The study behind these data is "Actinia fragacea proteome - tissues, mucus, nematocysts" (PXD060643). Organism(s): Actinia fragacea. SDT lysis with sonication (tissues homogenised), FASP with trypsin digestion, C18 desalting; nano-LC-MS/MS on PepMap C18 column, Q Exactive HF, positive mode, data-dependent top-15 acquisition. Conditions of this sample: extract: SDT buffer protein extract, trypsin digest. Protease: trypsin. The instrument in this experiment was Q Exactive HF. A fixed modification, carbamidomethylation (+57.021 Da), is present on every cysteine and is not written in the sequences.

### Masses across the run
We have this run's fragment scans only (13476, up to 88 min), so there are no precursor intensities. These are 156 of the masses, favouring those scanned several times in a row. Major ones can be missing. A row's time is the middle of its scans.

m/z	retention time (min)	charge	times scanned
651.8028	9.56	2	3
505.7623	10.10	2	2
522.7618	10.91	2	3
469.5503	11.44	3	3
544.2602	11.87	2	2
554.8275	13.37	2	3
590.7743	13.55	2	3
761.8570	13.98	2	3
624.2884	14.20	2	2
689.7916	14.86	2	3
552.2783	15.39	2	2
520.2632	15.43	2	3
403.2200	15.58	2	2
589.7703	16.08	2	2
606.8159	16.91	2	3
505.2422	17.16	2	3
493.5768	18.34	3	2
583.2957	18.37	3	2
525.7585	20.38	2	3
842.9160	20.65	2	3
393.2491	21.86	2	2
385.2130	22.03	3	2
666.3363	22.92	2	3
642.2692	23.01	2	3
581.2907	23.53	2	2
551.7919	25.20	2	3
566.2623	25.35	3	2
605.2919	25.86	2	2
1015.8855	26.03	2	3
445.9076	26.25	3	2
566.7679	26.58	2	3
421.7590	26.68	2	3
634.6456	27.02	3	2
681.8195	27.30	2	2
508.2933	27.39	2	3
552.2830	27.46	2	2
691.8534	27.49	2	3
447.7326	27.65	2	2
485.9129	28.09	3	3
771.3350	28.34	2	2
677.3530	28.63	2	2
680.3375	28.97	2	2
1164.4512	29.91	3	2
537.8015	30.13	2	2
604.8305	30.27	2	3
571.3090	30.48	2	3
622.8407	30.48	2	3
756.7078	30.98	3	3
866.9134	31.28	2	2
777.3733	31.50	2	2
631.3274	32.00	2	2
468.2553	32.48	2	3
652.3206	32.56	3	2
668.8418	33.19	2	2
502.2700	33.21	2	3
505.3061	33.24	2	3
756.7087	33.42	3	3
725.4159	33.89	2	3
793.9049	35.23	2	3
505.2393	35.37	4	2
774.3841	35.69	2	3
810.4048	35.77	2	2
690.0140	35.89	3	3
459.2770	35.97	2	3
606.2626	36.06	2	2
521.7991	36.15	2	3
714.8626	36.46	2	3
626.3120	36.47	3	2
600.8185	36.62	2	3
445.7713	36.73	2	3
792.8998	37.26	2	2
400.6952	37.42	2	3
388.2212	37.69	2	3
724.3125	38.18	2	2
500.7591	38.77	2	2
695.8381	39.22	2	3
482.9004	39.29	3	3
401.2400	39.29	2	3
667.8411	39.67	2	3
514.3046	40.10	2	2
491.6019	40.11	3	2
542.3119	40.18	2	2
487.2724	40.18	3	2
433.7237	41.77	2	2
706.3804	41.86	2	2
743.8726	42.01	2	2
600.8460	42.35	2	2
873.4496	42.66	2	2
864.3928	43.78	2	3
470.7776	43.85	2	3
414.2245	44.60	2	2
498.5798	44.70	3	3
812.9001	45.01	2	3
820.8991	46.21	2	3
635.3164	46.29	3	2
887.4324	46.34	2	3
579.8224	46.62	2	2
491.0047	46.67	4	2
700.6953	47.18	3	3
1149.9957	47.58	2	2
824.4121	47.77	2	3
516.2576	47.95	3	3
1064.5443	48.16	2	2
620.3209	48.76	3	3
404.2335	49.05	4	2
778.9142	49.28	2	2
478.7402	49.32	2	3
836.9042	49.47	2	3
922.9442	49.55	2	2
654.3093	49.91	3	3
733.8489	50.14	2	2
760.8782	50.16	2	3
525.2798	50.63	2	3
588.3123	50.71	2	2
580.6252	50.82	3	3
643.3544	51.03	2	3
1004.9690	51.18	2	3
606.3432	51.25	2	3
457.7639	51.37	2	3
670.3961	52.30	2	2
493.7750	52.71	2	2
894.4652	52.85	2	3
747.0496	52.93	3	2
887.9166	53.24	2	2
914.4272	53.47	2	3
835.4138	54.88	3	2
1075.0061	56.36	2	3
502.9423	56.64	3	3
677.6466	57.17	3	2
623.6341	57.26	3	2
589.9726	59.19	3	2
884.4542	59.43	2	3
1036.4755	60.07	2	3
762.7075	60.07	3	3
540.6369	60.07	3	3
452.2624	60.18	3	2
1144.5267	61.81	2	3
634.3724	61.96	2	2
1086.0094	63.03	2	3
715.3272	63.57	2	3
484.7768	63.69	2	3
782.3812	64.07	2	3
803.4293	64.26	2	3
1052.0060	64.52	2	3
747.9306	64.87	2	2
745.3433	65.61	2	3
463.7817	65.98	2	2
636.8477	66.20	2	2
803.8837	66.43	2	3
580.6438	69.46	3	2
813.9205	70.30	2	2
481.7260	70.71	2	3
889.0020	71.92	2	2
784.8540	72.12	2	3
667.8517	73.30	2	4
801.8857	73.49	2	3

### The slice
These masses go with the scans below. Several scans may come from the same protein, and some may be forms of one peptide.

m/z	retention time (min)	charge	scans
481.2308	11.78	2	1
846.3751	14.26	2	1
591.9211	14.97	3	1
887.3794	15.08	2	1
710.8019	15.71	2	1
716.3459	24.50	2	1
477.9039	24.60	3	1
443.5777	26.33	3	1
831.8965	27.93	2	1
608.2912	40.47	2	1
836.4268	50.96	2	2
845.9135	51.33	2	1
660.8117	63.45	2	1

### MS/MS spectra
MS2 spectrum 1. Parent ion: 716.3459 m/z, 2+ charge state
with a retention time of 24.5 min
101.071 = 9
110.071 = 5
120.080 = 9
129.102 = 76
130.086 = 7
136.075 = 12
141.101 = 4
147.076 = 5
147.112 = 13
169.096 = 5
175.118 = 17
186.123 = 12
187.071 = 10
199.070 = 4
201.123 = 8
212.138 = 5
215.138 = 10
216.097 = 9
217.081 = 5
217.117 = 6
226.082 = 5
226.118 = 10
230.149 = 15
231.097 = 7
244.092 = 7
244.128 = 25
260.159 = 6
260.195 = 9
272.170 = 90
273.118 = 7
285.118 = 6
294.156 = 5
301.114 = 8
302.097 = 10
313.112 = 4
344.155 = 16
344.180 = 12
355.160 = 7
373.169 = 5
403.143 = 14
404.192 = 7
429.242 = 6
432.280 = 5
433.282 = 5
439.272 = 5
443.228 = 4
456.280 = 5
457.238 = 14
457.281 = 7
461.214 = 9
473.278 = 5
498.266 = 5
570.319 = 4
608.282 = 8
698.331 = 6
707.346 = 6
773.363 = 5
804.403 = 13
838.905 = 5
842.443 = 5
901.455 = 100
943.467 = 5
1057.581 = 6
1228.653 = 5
Explained peaks: y1 +K at 147.11 | y3 +PC at 404.19 | y4 +G at 461.21 | y5 +F at 608.28 | y6 +V at 707.35 | y7 +P at 804.40 | y8 +P at 901.46 | b2 +AD at 187.07 | b3 +D at 302.10 | b4 +T at 403.14 | y1-H2O at 129.10 | y1-NH3 at 130.09 | internal PPVFG at 498.27 | immonium F at 120.08
Rank 1: ADDTKPPVFGPCK (confidence 90%)
Source protein: Fumarylacetoacetase (LOC116295459, A0A6P8HUT2, Actinia tenebrosa)

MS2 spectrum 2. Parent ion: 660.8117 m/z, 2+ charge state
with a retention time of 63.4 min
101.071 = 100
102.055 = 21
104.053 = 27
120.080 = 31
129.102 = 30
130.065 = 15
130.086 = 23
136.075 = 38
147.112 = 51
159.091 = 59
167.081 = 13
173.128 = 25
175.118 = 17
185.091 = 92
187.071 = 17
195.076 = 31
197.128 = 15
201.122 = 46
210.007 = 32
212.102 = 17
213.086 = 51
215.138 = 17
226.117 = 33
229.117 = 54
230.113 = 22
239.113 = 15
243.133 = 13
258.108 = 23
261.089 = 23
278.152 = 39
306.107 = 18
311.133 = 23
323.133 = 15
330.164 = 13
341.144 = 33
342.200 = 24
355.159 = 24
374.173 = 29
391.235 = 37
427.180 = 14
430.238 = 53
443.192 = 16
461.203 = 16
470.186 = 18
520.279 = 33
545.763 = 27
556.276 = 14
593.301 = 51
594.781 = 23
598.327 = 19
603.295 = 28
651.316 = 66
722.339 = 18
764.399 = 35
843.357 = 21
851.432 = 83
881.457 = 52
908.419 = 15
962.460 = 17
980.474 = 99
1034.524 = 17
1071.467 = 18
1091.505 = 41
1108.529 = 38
Explained peaks: y1 +K at 147.11 | y2 +M at 278.15 | y3 +L at 391.24 | y4 +E at 520.28 | y5 +M at 651.32 | y6 +I at 764.40 | y7 +S at 851.43 | y8 +E at 980.47 | y9 +Q at 1108.53 | y10 2+ +P at 603.30 | b2 +DP at 213.09 | b3 +Q at 341.14 | b4 +E at 470.19 | y1-H2O at 129.10 | y1-NH3 at 130.09 | y8-H2O at 962.46 | y9-NH3 at 1091.51 | y9-H2O 2+ at 545.76 | y10-NH3 2+ at 594.78 | b2-H2O at 195.08 | b3-H2O at 323.13 | a2 at 185.09 | internal SI-CO at 173.13 | internal SI at 201.12 | internal EL-CO at 215.14 | internal PQ at 226.12 | internal QE-CO at 230.11 | internal EL at 243.13 | internal QE at 258.11 | internal ME at 261.09 | internal ESI at 330.16 | internal PQE at 355.16 | internal IME at 374.17 | internal ESIM at 461.20 | immonium Q at 101.07 | immonium E at 102.06 | immonium M at 104.05
Rank 1: DPQESIMELMK (confidence 99%)
Source protein: Calcyclin-binding protein (LOC116299389, A0A6P8I7D9, Actinia tenebrosa)
Apparently also in the isolation window: THGFDGLDLDWEYPGTR (3+, m/z 660.30): y1 at 175.12 | b2 at 239.11 | y4 at 430.24 | y5 at 593.30 | y6 at 722.34 | b8 at 843.36 | y7 at 908.42 | b10 at 1071.47

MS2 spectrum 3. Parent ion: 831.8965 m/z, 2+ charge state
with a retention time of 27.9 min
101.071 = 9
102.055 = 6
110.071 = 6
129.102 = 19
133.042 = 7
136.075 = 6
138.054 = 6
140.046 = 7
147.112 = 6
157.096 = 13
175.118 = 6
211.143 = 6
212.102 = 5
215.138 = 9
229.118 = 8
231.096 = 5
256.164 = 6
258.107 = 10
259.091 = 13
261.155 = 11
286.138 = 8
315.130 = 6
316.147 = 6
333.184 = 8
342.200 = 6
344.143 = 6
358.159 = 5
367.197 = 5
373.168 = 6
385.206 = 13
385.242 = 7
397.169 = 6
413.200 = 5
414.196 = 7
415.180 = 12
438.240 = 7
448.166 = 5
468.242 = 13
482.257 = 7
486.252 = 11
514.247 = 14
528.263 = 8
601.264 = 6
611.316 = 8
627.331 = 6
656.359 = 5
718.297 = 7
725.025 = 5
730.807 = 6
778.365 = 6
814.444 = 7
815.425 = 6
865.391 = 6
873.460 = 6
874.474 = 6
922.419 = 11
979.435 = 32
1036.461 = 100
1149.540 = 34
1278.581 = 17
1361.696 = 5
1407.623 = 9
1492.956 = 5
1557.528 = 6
Explained peaks: y1 +R at 175.12 | y3 +GT at 333.18 | y8 at 778.37 | y9 +S at 865.39 | y10 +G at 922.42 | y11 +G at 979.44 | y12 +G at 1036.46 | y13 +I at 1149.54 | y14 +E at 1278.58 | y15 +E at 1407.62 | b2 +VG at 157.10 | b3 +V at 256.16 | b4 +E at 385.21 | b5 +E at 514.25 | b6 +I at 627.33 | b4-H2O at 367.20 | a2 at 129.10 | a5 at 486.25 | internal VE at 229.12 | internal EE-CO at 231.10 | internal AEG at 258.11 | internal EE at 259.09 | internal GVE at 286.14 | internal VEE at 358.16 | internal GVEE at 415.18 | immonium E at 102.06
Rank 1: VGVEEIGGGSSASAEGTR (confidence 99%)
Source protein: Fimbrin-like (LOC116302936, A0A6P8IPB3, Actinia tenebrosa)

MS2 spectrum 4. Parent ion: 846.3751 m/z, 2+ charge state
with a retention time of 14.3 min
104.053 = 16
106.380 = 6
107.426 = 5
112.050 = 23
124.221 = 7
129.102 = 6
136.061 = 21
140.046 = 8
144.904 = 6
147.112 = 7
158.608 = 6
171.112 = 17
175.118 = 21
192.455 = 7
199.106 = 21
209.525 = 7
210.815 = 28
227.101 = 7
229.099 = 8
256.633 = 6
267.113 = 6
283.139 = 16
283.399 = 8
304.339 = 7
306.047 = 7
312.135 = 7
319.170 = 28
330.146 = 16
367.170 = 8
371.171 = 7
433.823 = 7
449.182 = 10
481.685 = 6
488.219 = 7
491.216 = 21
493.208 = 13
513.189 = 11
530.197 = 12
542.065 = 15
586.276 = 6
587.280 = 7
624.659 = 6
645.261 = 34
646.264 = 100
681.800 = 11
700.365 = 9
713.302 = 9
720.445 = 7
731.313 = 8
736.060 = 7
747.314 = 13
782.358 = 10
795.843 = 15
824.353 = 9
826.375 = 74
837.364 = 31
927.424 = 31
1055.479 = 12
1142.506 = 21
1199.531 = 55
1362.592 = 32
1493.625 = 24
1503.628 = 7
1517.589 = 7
Explained peaks: y1 +R at 175.12 | y3 +GS at 319.17 | y5 +GD at 491.22 | y8 +PTH at 826.38 | y9 +T at 927.42 | y10 +Q at 1055.48 | y11 +S at 1142.51 | y12 +G at 1199.53 | y13 +Y at 1362.59 | y13 2+ at 681.80 | y14 +M at 1493.63 | y14 2+ at 747.31 | y15 2+ +P at 795.84 | b2 +TP at 199.11 | b3 +M at 330.15 | b4 +Y at 493.21 | b3-H2O at 312.14 | a2 at 171.11 | p-H2O 2+ at 837.36 | internal PM at 229.10 | internal PMYG at 449.18 | immonium M at 104.05
Rank 1: TPMYGSQTPTHGDGSR (confidence 99%)
Source protein: Transcription elongation factor SPT5 (LOC116293824, A0A6P8HWX2, Actinia tenebrosa)

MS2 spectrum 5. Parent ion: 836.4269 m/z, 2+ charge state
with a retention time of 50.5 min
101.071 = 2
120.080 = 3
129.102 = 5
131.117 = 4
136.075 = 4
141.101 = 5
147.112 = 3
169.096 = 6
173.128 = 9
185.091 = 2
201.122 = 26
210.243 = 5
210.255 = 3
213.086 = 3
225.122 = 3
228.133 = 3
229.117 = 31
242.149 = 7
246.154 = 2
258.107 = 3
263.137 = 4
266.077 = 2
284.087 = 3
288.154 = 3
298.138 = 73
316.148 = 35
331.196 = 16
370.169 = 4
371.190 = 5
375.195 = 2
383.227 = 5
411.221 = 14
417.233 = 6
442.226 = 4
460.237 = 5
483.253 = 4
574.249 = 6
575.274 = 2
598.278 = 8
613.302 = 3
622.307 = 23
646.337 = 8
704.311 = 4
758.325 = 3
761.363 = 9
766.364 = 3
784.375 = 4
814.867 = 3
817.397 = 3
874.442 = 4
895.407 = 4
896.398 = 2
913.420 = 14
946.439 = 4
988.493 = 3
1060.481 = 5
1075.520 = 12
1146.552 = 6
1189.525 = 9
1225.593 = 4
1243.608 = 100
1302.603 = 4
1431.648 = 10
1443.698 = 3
Explained peaks: y1 +K at 147.11 | y3 +PS at 331.20 | y4 +E at 460.24 | y6 +SV at 646.34 | y7 +D at 761.36 | y8 +I at 874.44 | y9 +N at 988.49 | y10 +S at 1075.52 | y11 +A at 1146.55 | y12 +P at 1243.61 | y12 2+ at 622.31 | b2 +DI at 229.12 | b3 +S at 316.15 | y1-H2O at 129.10 | y4-H2O at 442.23 | y12-H2O at 1225.59 | y12-H2O 2+ at 613.30 | b3-H2O at 298.14 | b4-H2O at 411.22 | a2 at 201.12 | a3 at 288.15 | internal PA-CO at 141.10 | internal PA at 169.10 | internal PS at 185.09 | internal NI at 228.13 | internal PASN at 370.17 | internal PASNI at 483.25 | internal PASNID at 598.28
Rank 1: DISIPASNIDSVEPSK (confidence 99%)
Source protein: Transcription elongation factor SPT5 (LOC116293824, A0A6P8HWX2, Actinia tenebrosa)
Apparently also in the isolation window: LQELENELEEAEAR (2+, m/z 836.90): b2 at 242.15 | y2 at 246.15 | b3 at 371.19 | y3 at 375.20 | y5 at 575.27 | y7 at 817.40 | y8 at 946.44 | y9 at 1060.48 | y10 at 1189.53 | y11 at 1302.60 | y12 at 1431.65

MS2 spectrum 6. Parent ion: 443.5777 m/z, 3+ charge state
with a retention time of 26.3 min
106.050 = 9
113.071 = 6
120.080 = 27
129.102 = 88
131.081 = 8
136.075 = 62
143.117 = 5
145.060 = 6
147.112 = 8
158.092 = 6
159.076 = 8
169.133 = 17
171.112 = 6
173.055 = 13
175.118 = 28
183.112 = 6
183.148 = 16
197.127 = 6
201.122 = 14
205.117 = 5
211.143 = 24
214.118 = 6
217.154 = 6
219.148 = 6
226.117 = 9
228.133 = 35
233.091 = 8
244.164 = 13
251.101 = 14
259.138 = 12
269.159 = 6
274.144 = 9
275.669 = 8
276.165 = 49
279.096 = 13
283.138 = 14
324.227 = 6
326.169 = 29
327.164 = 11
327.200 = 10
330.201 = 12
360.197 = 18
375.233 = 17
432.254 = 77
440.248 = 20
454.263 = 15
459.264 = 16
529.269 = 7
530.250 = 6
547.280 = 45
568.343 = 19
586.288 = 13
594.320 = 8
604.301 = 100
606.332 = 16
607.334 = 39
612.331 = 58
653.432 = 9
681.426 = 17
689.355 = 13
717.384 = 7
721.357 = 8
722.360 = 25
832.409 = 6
Explained peaks: y1 +R at 175.12 | y2 +T at 276.17 | y3 +V at 375.23 | y4 +G at 432.25 | y5 +N[+0.9840] at 547.28 | y5 2+ at 274.14 | y6 +G at 604.30 | y7 +L at 717.38 | y8 +D at 832.41 | b2 +GT at 159.08 | b6 at 612.33 | y1-NH3 at 158.09 | y2-NH3 at 259.14 | y5-H2O at 529.27 | y5-NH3 at 530.25 | y6-H2O at 586.29 | b3-H2O at 269.16 | b6-H2O at 594.32 | a2 at 131.08 | internal PLD at 326.17 | internal TKP at 327.20 | internal KPLD at 454.26
Rank 1: GTKPLDLGN[+0.9840]GVTR (confidence 99%)
Source protein: Fumarylacetoacetase (LOC116295459, A0A6P8HUT2, Actinia tenebrosa)

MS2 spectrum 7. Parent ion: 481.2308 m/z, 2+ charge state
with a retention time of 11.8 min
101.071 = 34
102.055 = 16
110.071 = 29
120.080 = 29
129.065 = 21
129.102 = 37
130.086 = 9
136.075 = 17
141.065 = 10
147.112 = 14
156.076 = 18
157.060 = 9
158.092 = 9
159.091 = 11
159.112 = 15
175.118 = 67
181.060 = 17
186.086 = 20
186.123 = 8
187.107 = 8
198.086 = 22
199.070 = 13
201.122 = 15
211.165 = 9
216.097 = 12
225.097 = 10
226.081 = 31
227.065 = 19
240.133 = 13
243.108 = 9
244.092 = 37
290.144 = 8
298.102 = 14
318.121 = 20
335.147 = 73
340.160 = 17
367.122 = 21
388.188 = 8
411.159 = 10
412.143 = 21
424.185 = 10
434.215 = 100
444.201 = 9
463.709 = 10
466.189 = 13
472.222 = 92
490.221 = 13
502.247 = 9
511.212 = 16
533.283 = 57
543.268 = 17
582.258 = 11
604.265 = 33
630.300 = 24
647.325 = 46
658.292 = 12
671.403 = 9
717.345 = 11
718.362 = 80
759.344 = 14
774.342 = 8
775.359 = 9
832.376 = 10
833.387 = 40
Explained peaks: y1 +R at 175.12 | y2 +C at 335.15 | y3 +V at 434.22 | y4 +V at 533.28 | y5 +N at 647.33 | y6 +A at 718.36 | y7 +D at 833.39 | b2 +QD at 244.09 | y1-NH3 at 158.09 | y2-NH3 at 318.12 | y5-NH3 at 630.30 | b2-H2O at 226.08 | b2-NH3 at 227.07 | b3-NH3 at 298.10 | b4-H2O at 411.16 | b4-NH3 at 412.14 | b5-NH3 at 511.21 | a1 at 101.07 | a2 at 216.10 | p-H2O 2+ at 472.22 | internal AN at 186.09
Rank 1: QDANVVCR (confidence 99%)
Source protein: Deleted in malignant brain tumors 1 protein-like (LOC116298126, A0A6P8IAT0, Actinia tenebrosa)

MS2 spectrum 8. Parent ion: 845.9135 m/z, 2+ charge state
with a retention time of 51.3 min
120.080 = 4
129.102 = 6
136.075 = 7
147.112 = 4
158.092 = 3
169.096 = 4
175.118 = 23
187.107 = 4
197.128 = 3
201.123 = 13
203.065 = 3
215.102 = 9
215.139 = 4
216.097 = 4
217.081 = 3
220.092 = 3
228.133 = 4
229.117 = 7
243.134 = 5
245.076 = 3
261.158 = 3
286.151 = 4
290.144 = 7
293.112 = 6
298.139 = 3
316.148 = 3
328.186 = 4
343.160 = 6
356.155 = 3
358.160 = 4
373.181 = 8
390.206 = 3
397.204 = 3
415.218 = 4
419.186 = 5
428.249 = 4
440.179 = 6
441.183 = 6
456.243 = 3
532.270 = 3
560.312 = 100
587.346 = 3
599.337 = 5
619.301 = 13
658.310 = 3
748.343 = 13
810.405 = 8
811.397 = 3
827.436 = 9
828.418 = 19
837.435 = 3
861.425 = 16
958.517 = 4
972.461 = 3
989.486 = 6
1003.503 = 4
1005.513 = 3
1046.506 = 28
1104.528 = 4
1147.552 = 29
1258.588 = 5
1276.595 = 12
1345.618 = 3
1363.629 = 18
Explained peaks: y1 +R at 175.12 | y2 +D at 290.14 | y3 +E at 419.19 | y4 +L at 532.27 | y5 +S at 619.30 | y6 +E at 748.34 | y7 +L at 861.43 | y8 +Q at 989.49 | y9 +G at 1046.51 | y10 +T at 1147.55 | y11 +E at 1276.60 | y12 +S at 1363.63 | b2 +VD at 215.10 | b3 +L at 328.19 | b4 +S at 415.22 | y1-NH3 at 158.09 | y8-NH3 at 972.46 | y11-H2O at 1258.59 | y12-H2O at 1345.62 | b4-H2O at 397.20 | a2 at 187.11 | internal LS at 201.12 | internal LE-CO at 215.14 | internal SE at 217.08 | internal DL at 229.12 | internal LE at 243.13 | internal ED at 245.08 | internal DLS-H2O at 298.14 | internal DLS at 316.15 | internal LED at 358.16
Rank 1: VDLSETGQLESLEDR (confidence 99%)
Source protein: Dystrophin-like (LOC116295253, A0A6P8HTY3, Actinia tenebrosa)

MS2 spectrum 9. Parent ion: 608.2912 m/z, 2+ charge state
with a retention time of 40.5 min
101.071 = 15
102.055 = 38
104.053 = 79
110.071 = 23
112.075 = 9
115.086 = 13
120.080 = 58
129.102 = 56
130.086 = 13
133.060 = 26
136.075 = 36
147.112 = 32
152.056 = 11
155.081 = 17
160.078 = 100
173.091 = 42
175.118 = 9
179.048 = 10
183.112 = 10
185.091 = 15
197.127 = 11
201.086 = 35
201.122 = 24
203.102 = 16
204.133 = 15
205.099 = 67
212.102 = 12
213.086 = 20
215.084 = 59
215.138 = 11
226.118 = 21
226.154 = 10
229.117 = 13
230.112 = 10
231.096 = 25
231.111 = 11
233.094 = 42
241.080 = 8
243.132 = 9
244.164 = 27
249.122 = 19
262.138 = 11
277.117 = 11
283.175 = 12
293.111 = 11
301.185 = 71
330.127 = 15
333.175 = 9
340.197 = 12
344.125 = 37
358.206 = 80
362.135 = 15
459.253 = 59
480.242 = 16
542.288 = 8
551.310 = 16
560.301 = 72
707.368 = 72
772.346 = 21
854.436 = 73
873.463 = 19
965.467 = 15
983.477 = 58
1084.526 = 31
Explained peaks: y1 +K at 147.11 | y2 +G at 204.13 | y3 +P at 301.19 | y4 +G at 358.21 | y5 +T at 459.25 | y6 +T at 560.30 | y7 +F at 707.37 | y8 +F at 854.44 | y9 +E at 983.48 | y10 +T at 1084.53 | b2 +MT at 233.09 | b3 +E at 362.14 | y1-H2O at 129.10 | y1-NH3 at 130.09 | y3-H2O at 283.18 | y4-H2O at 340.20 | y6-H2O at 542.29 | y9-H2O at 965.47 | b2-H2O at 215.08 | b3-H2O at 344.13 | a2 at 205.10 | internal GP at 155.08 | internal TT-H2O at 185.09 | internal TT at 203.10 | internal GPG at 212.10 | internal TE-H2O at 213.09 | internal TE at 231.10 | internal FT-H2O at 231.11 | internal FT at 249.12 | internal EF at 277.12 | immonium E at 102.06 | immonium M at 104.05 | immonium F at 120.08
Rank 1: MTEFFTTGPGK (confidence 99%)
Source protein: Translationally-controlled tumor protein homolog (LOC116291963, A0A6P8HQX1, Actinia tenebrosa)

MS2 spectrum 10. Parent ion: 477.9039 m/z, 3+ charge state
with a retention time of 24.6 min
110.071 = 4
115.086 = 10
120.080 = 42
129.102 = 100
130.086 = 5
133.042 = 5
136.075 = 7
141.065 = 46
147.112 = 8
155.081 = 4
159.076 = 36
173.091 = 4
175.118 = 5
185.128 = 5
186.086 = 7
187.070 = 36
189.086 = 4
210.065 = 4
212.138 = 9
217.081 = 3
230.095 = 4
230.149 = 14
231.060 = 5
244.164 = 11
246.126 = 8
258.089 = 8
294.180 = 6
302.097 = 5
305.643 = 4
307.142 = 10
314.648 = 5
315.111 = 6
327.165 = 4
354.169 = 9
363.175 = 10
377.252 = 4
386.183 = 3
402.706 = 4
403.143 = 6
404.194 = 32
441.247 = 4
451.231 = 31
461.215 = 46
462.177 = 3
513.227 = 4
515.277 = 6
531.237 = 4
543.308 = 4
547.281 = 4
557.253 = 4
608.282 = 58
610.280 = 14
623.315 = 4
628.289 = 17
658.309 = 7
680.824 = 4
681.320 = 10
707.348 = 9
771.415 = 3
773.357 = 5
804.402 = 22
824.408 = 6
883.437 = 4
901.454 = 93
Same neutral mass as scan 1, in a different charge state and at about the same time. The peaks in common include that scan's b4, y1, y3, y4, y5, y6, y7 and y8.
Explained peaks: y1 +K at 147.11 | y2 +C at 307.14 | y3 +P at 404.19 | y4 +G at 461.22 | y5 +F at 608.28 | y6 +V at 707.35 | y7 +P at 804.40 | y7 2+ at 402.71 | y8 +P at 901.45 | y8 2+ at 451.23 | y9 2+ +K at 515.28 | y11 2+ +DT at 623.32 | y12 2+ +D at 680.82 | b2 +AD at 187.07 | b3 +D at 302.10 | b4 +T at 403.14 | b5 +K at 531.24 | b6 +P at 628.29 | b6 2+ at 314.65 | b7 2+ +P at 363.18 | b8 +V at 824.41 | y1-H2O at 129.10 | y1-NH3 at 130.09 | y3-H2O at 386.18 | b5-H2O at 513.23 | b6-H2O at 610.28 | b6-H2O 2+ at 305.64 | b7-H2O 2+ at 354.17 | a2 at 159.08 | internal GP at 155.08 | internal DT-CO at 189.09 | internal TK-H2O at 212.14 | internal DT at 217.08 | internal PC-CO at 230.10 | internal TK at 230.15 | internal DD at 231.06 | internal PC at 258.09 | internal PPV at 294.18 | internal GPC at 315.11 | internal PPVF at 441.25 | internal FGPC at 462.18 | immonium F at 120.08 | immonium C(cam) at 133.04
Rank 1: ADDTKPPVFGPCK (confidence 99%)
Source protein: Fumarylacetoacetase (LOC116295459, A0A6P8HUT2, Actinia tenebrosa)

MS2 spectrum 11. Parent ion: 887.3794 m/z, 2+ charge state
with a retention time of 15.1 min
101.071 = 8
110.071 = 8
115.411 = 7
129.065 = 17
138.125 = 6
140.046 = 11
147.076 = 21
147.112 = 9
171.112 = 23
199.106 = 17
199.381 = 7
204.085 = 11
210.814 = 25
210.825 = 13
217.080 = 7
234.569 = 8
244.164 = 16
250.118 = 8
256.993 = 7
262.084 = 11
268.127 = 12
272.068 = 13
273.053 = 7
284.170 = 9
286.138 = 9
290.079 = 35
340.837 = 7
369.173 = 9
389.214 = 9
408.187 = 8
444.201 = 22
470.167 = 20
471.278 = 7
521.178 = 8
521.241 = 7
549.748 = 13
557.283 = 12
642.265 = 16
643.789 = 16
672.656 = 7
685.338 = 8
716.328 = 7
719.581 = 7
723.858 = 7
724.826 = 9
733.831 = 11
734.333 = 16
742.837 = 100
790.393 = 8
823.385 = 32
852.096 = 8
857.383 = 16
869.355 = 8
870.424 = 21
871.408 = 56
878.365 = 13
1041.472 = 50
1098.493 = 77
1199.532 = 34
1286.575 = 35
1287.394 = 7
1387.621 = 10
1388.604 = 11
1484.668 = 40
Explained peaks: y1 +K at 147.11 | y2 +H at 284.17 | y3 +C at 444.20 | y4 +L at 557.28 | y5 +Q at 685.34 | y7 +GD at 857.38 | y9 +PS at 1041.47 | y9 2+ at 521.24 | y10 +G at 1098.49 | y10 2+ at 549.75 | y11 +T at 1199.53 | y12 +S at 1286.58 | y12 2+ at 643.79 | y13 +T at 1387.62 | y14 +P at 1484.67 | y14 2+ at 742.84 | b2 +EC at 290.08 | y14-H2O 2+ at 733.83 | y14-NH3 2+ at 734.33 | b2-H2O at 272.07 | b4-H2O at 470.17 | a2 at 262.08 | p-H2O 2+ at 878.37 | internal PT-CO at 171.11 | internal PT at 199.11 | internal PTS-H2O at 268.13 | internal PTS at 286.14 | immonium Q at 101.07 | immonium H at 110.07
Rank 1: ECPTSTGPSGDQLCHK (confidence 99%)
Source protein: RNA helicase (LOC116293511, A0A6P8HW39, Actinia tenebrosa)

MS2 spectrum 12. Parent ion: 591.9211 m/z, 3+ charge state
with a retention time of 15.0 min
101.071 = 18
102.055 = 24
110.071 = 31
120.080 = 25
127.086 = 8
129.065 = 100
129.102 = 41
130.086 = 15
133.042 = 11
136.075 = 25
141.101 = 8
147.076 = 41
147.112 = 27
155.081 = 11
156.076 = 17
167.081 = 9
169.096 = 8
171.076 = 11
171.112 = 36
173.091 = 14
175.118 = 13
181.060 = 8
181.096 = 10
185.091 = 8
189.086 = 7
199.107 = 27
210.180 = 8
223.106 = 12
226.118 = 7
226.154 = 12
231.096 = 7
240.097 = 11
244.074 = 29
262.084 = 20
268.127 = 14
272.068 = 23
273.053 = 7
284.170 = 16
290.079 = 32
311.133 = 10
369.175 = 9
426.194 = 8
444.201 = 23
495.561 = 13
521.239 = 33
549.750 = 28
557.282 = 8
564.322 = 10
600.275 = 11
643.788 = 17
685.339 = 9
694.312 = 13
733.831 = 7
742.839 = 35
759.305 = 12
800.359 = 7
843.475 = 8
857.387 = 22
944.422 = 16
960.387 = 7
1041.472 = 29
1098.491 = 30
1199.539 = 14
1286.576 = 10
The same neutral mass as scan 11, in a different charge state and at about the same time. Shared peaks include that scan's y9, y9 2+, y10, y10 2+, y11, y12, y12 2+ and y14 2+.
Explained peaks: y1 +K at 147.11 | y2 +H at 284.17 | y3 +C at 444.20 | y4 +L at 557.28 | y5 +Q at 685.34 | y6 +D at 800.36 | y7 +G at 857.39 | y8 +S at 944.42 | y9 +P at 1041.47 | y9 2+ at 521.24 | y10 +G at 1098.49 | y10 2+ at 549.75 | y11 +T at 1199.54 | y11 2+ at 600.28 | y12 +S at 1286.58 | y12 2+ at 643.79 | y13 2+ +T at 694.31 | y14 2+ +P at 742.84 | y14 3+ at 495.56 | b2 +EC at 290.08 | y1-H2O at 129.10 | y1-NH3 at 130.09 | y14-H2O 2+ at 733.83 | b2-H2O at 272.07 | a1 at 102.06 | a2 at 262.08 | internal GP-CO at 127.09 | internal GP at 155.08 | internal PS-H2O at 167.08 | internal TS-H2O at 171.08 | internal PT-CO at 171.11 | internal PT-H2O at 181.10 | internal PS at 185.09 | internal TS at 189.09 | internal PT at 199.11 | immonium Q at 101.07 | immonium H at 110.07 | immonium C(cam) at 133.04
Rank 1: ECPTSTGPSGDQLCHK (confidence 99%)
Source protein: RNA helicase (LOC116293511, A0A6P8HW39, Actinia tenebrosa)

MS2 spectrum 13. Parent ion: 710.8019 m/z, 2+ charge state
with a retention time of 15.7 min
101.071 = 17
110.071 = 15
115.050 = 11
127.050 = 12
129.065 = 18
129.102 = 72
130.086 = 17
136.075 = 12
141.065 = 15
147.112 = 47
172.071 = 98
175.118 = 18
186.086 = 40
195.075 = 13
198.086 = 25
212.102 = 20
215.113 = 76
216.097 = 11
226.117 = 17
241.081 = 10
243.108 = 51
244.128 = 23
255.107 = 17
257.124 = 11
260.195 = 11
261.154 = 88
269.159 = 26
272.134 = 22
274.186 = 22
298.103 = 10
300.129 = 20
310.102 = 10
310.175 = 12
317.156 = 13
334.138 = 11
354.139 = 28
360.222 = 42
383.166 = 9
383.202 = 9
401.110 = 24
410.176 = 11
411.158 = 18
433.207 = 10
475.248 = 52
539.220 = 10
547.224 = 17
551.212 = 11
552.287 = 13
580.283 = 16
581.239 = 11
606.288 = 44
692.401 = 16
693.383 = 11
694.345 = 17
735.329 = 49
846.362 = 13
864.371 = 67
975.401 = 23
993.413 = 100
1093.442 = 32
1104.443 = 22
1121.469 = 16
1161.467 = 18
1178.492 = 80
Explained peaks: y1 +K at 147.11 | y2 +N at 261.15 | y3 +V at 360.22 | y4 +D at 475.25 | y5 +M at 606.29 | b2 +GG at 115.05 | b3 +A at 186.09 | b4 +A at 257.12 | y1-H2O at 129.10 | y1-NH3 at 130.09 | y2-NH3 at 244.13 | immonium Q at 101.07
Rank 1: GGAAGQEEDMDVNK (confidence 98%)
Source protein: Coronin (LOC116293970, A0A6P8HXL0, Actinia tenebrosa)

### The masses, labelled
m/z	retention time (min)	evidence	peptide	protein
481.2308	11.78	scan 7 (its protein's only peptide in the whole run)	QDANVVCR	Deleted in malignant brain tumors 1 protein-like (A0A6P8IAT0) (rests on one peptide)
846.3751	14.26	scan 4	TPMYGSQTPTHGDGSR	Transcription elongation factor SPT5 (A0A6P8HWX2)
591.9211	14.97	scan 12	ECPTSTGPSGDQLCHK	RNA helicase (A0A6P8HW39)
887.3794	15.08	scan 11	ECPTSTGPSGDQLCHK	RNA helicase (A0A6P8HW39)
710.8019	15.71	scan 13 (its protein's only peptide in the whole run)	GGAAGQEEDMDVNK	Coronin (A0A6P8HXL0) (rests on one peptide)
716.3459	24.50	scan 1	ADDTKPPVFGPCK	Fumarylacetoacetase (A0A6P8HUT2)
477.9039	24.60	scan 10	ADDTKPPVFGPCK	Fumarylacetoacetase (A0A6P8HUT2)
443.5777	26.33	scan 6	GTKPLDLGN[+0.9840]GVTR	Fumarylacetoacetase (A0A6P8HUT2)
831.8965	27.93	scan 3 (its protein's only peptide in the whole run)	VGVEEIGGGSSASAEGTR	Fimbrin-like (A0A6P8IPB3) (rests on one peptide)
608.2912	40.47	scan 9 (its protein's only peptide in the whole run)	MTEFFTTGPGK	Translationally-controlled tumor protein homolog (A0A6P8HQX1) (rests on one peptide)
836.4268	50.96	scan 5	DISIPASNIDSVEPSK	Transcription elongation factor SPT5 (A0A6P8HWX2)
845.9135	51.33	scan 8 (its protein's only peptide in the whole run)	VDLSETGQLESLEDR	Dystrophin-like (A0A6P8HTY3) (rests on one peptide)
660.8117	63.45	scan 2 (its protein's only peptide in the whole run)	DPQESIMELMK	Calcyclin-binding protein (A0A6P8I7D9) (rests on one peptide)

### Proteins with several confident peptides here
- Scans 1, 6 and 10: 2 peptides of Fumarylacetoacetase (LOC116295459, A0A6P8HUT2, Actinia tenebrosa). These scans cover residues 182-194 and 369-381 of its 418 residues.
- Scans 4 and 5: 2 peptides of Transcription elongation factor SPT5 (LOC116293824, A0A6P8HWX2, Actinia tenebrosa). These scans cover residues 768-783 and 956-971 of its 1023 residues.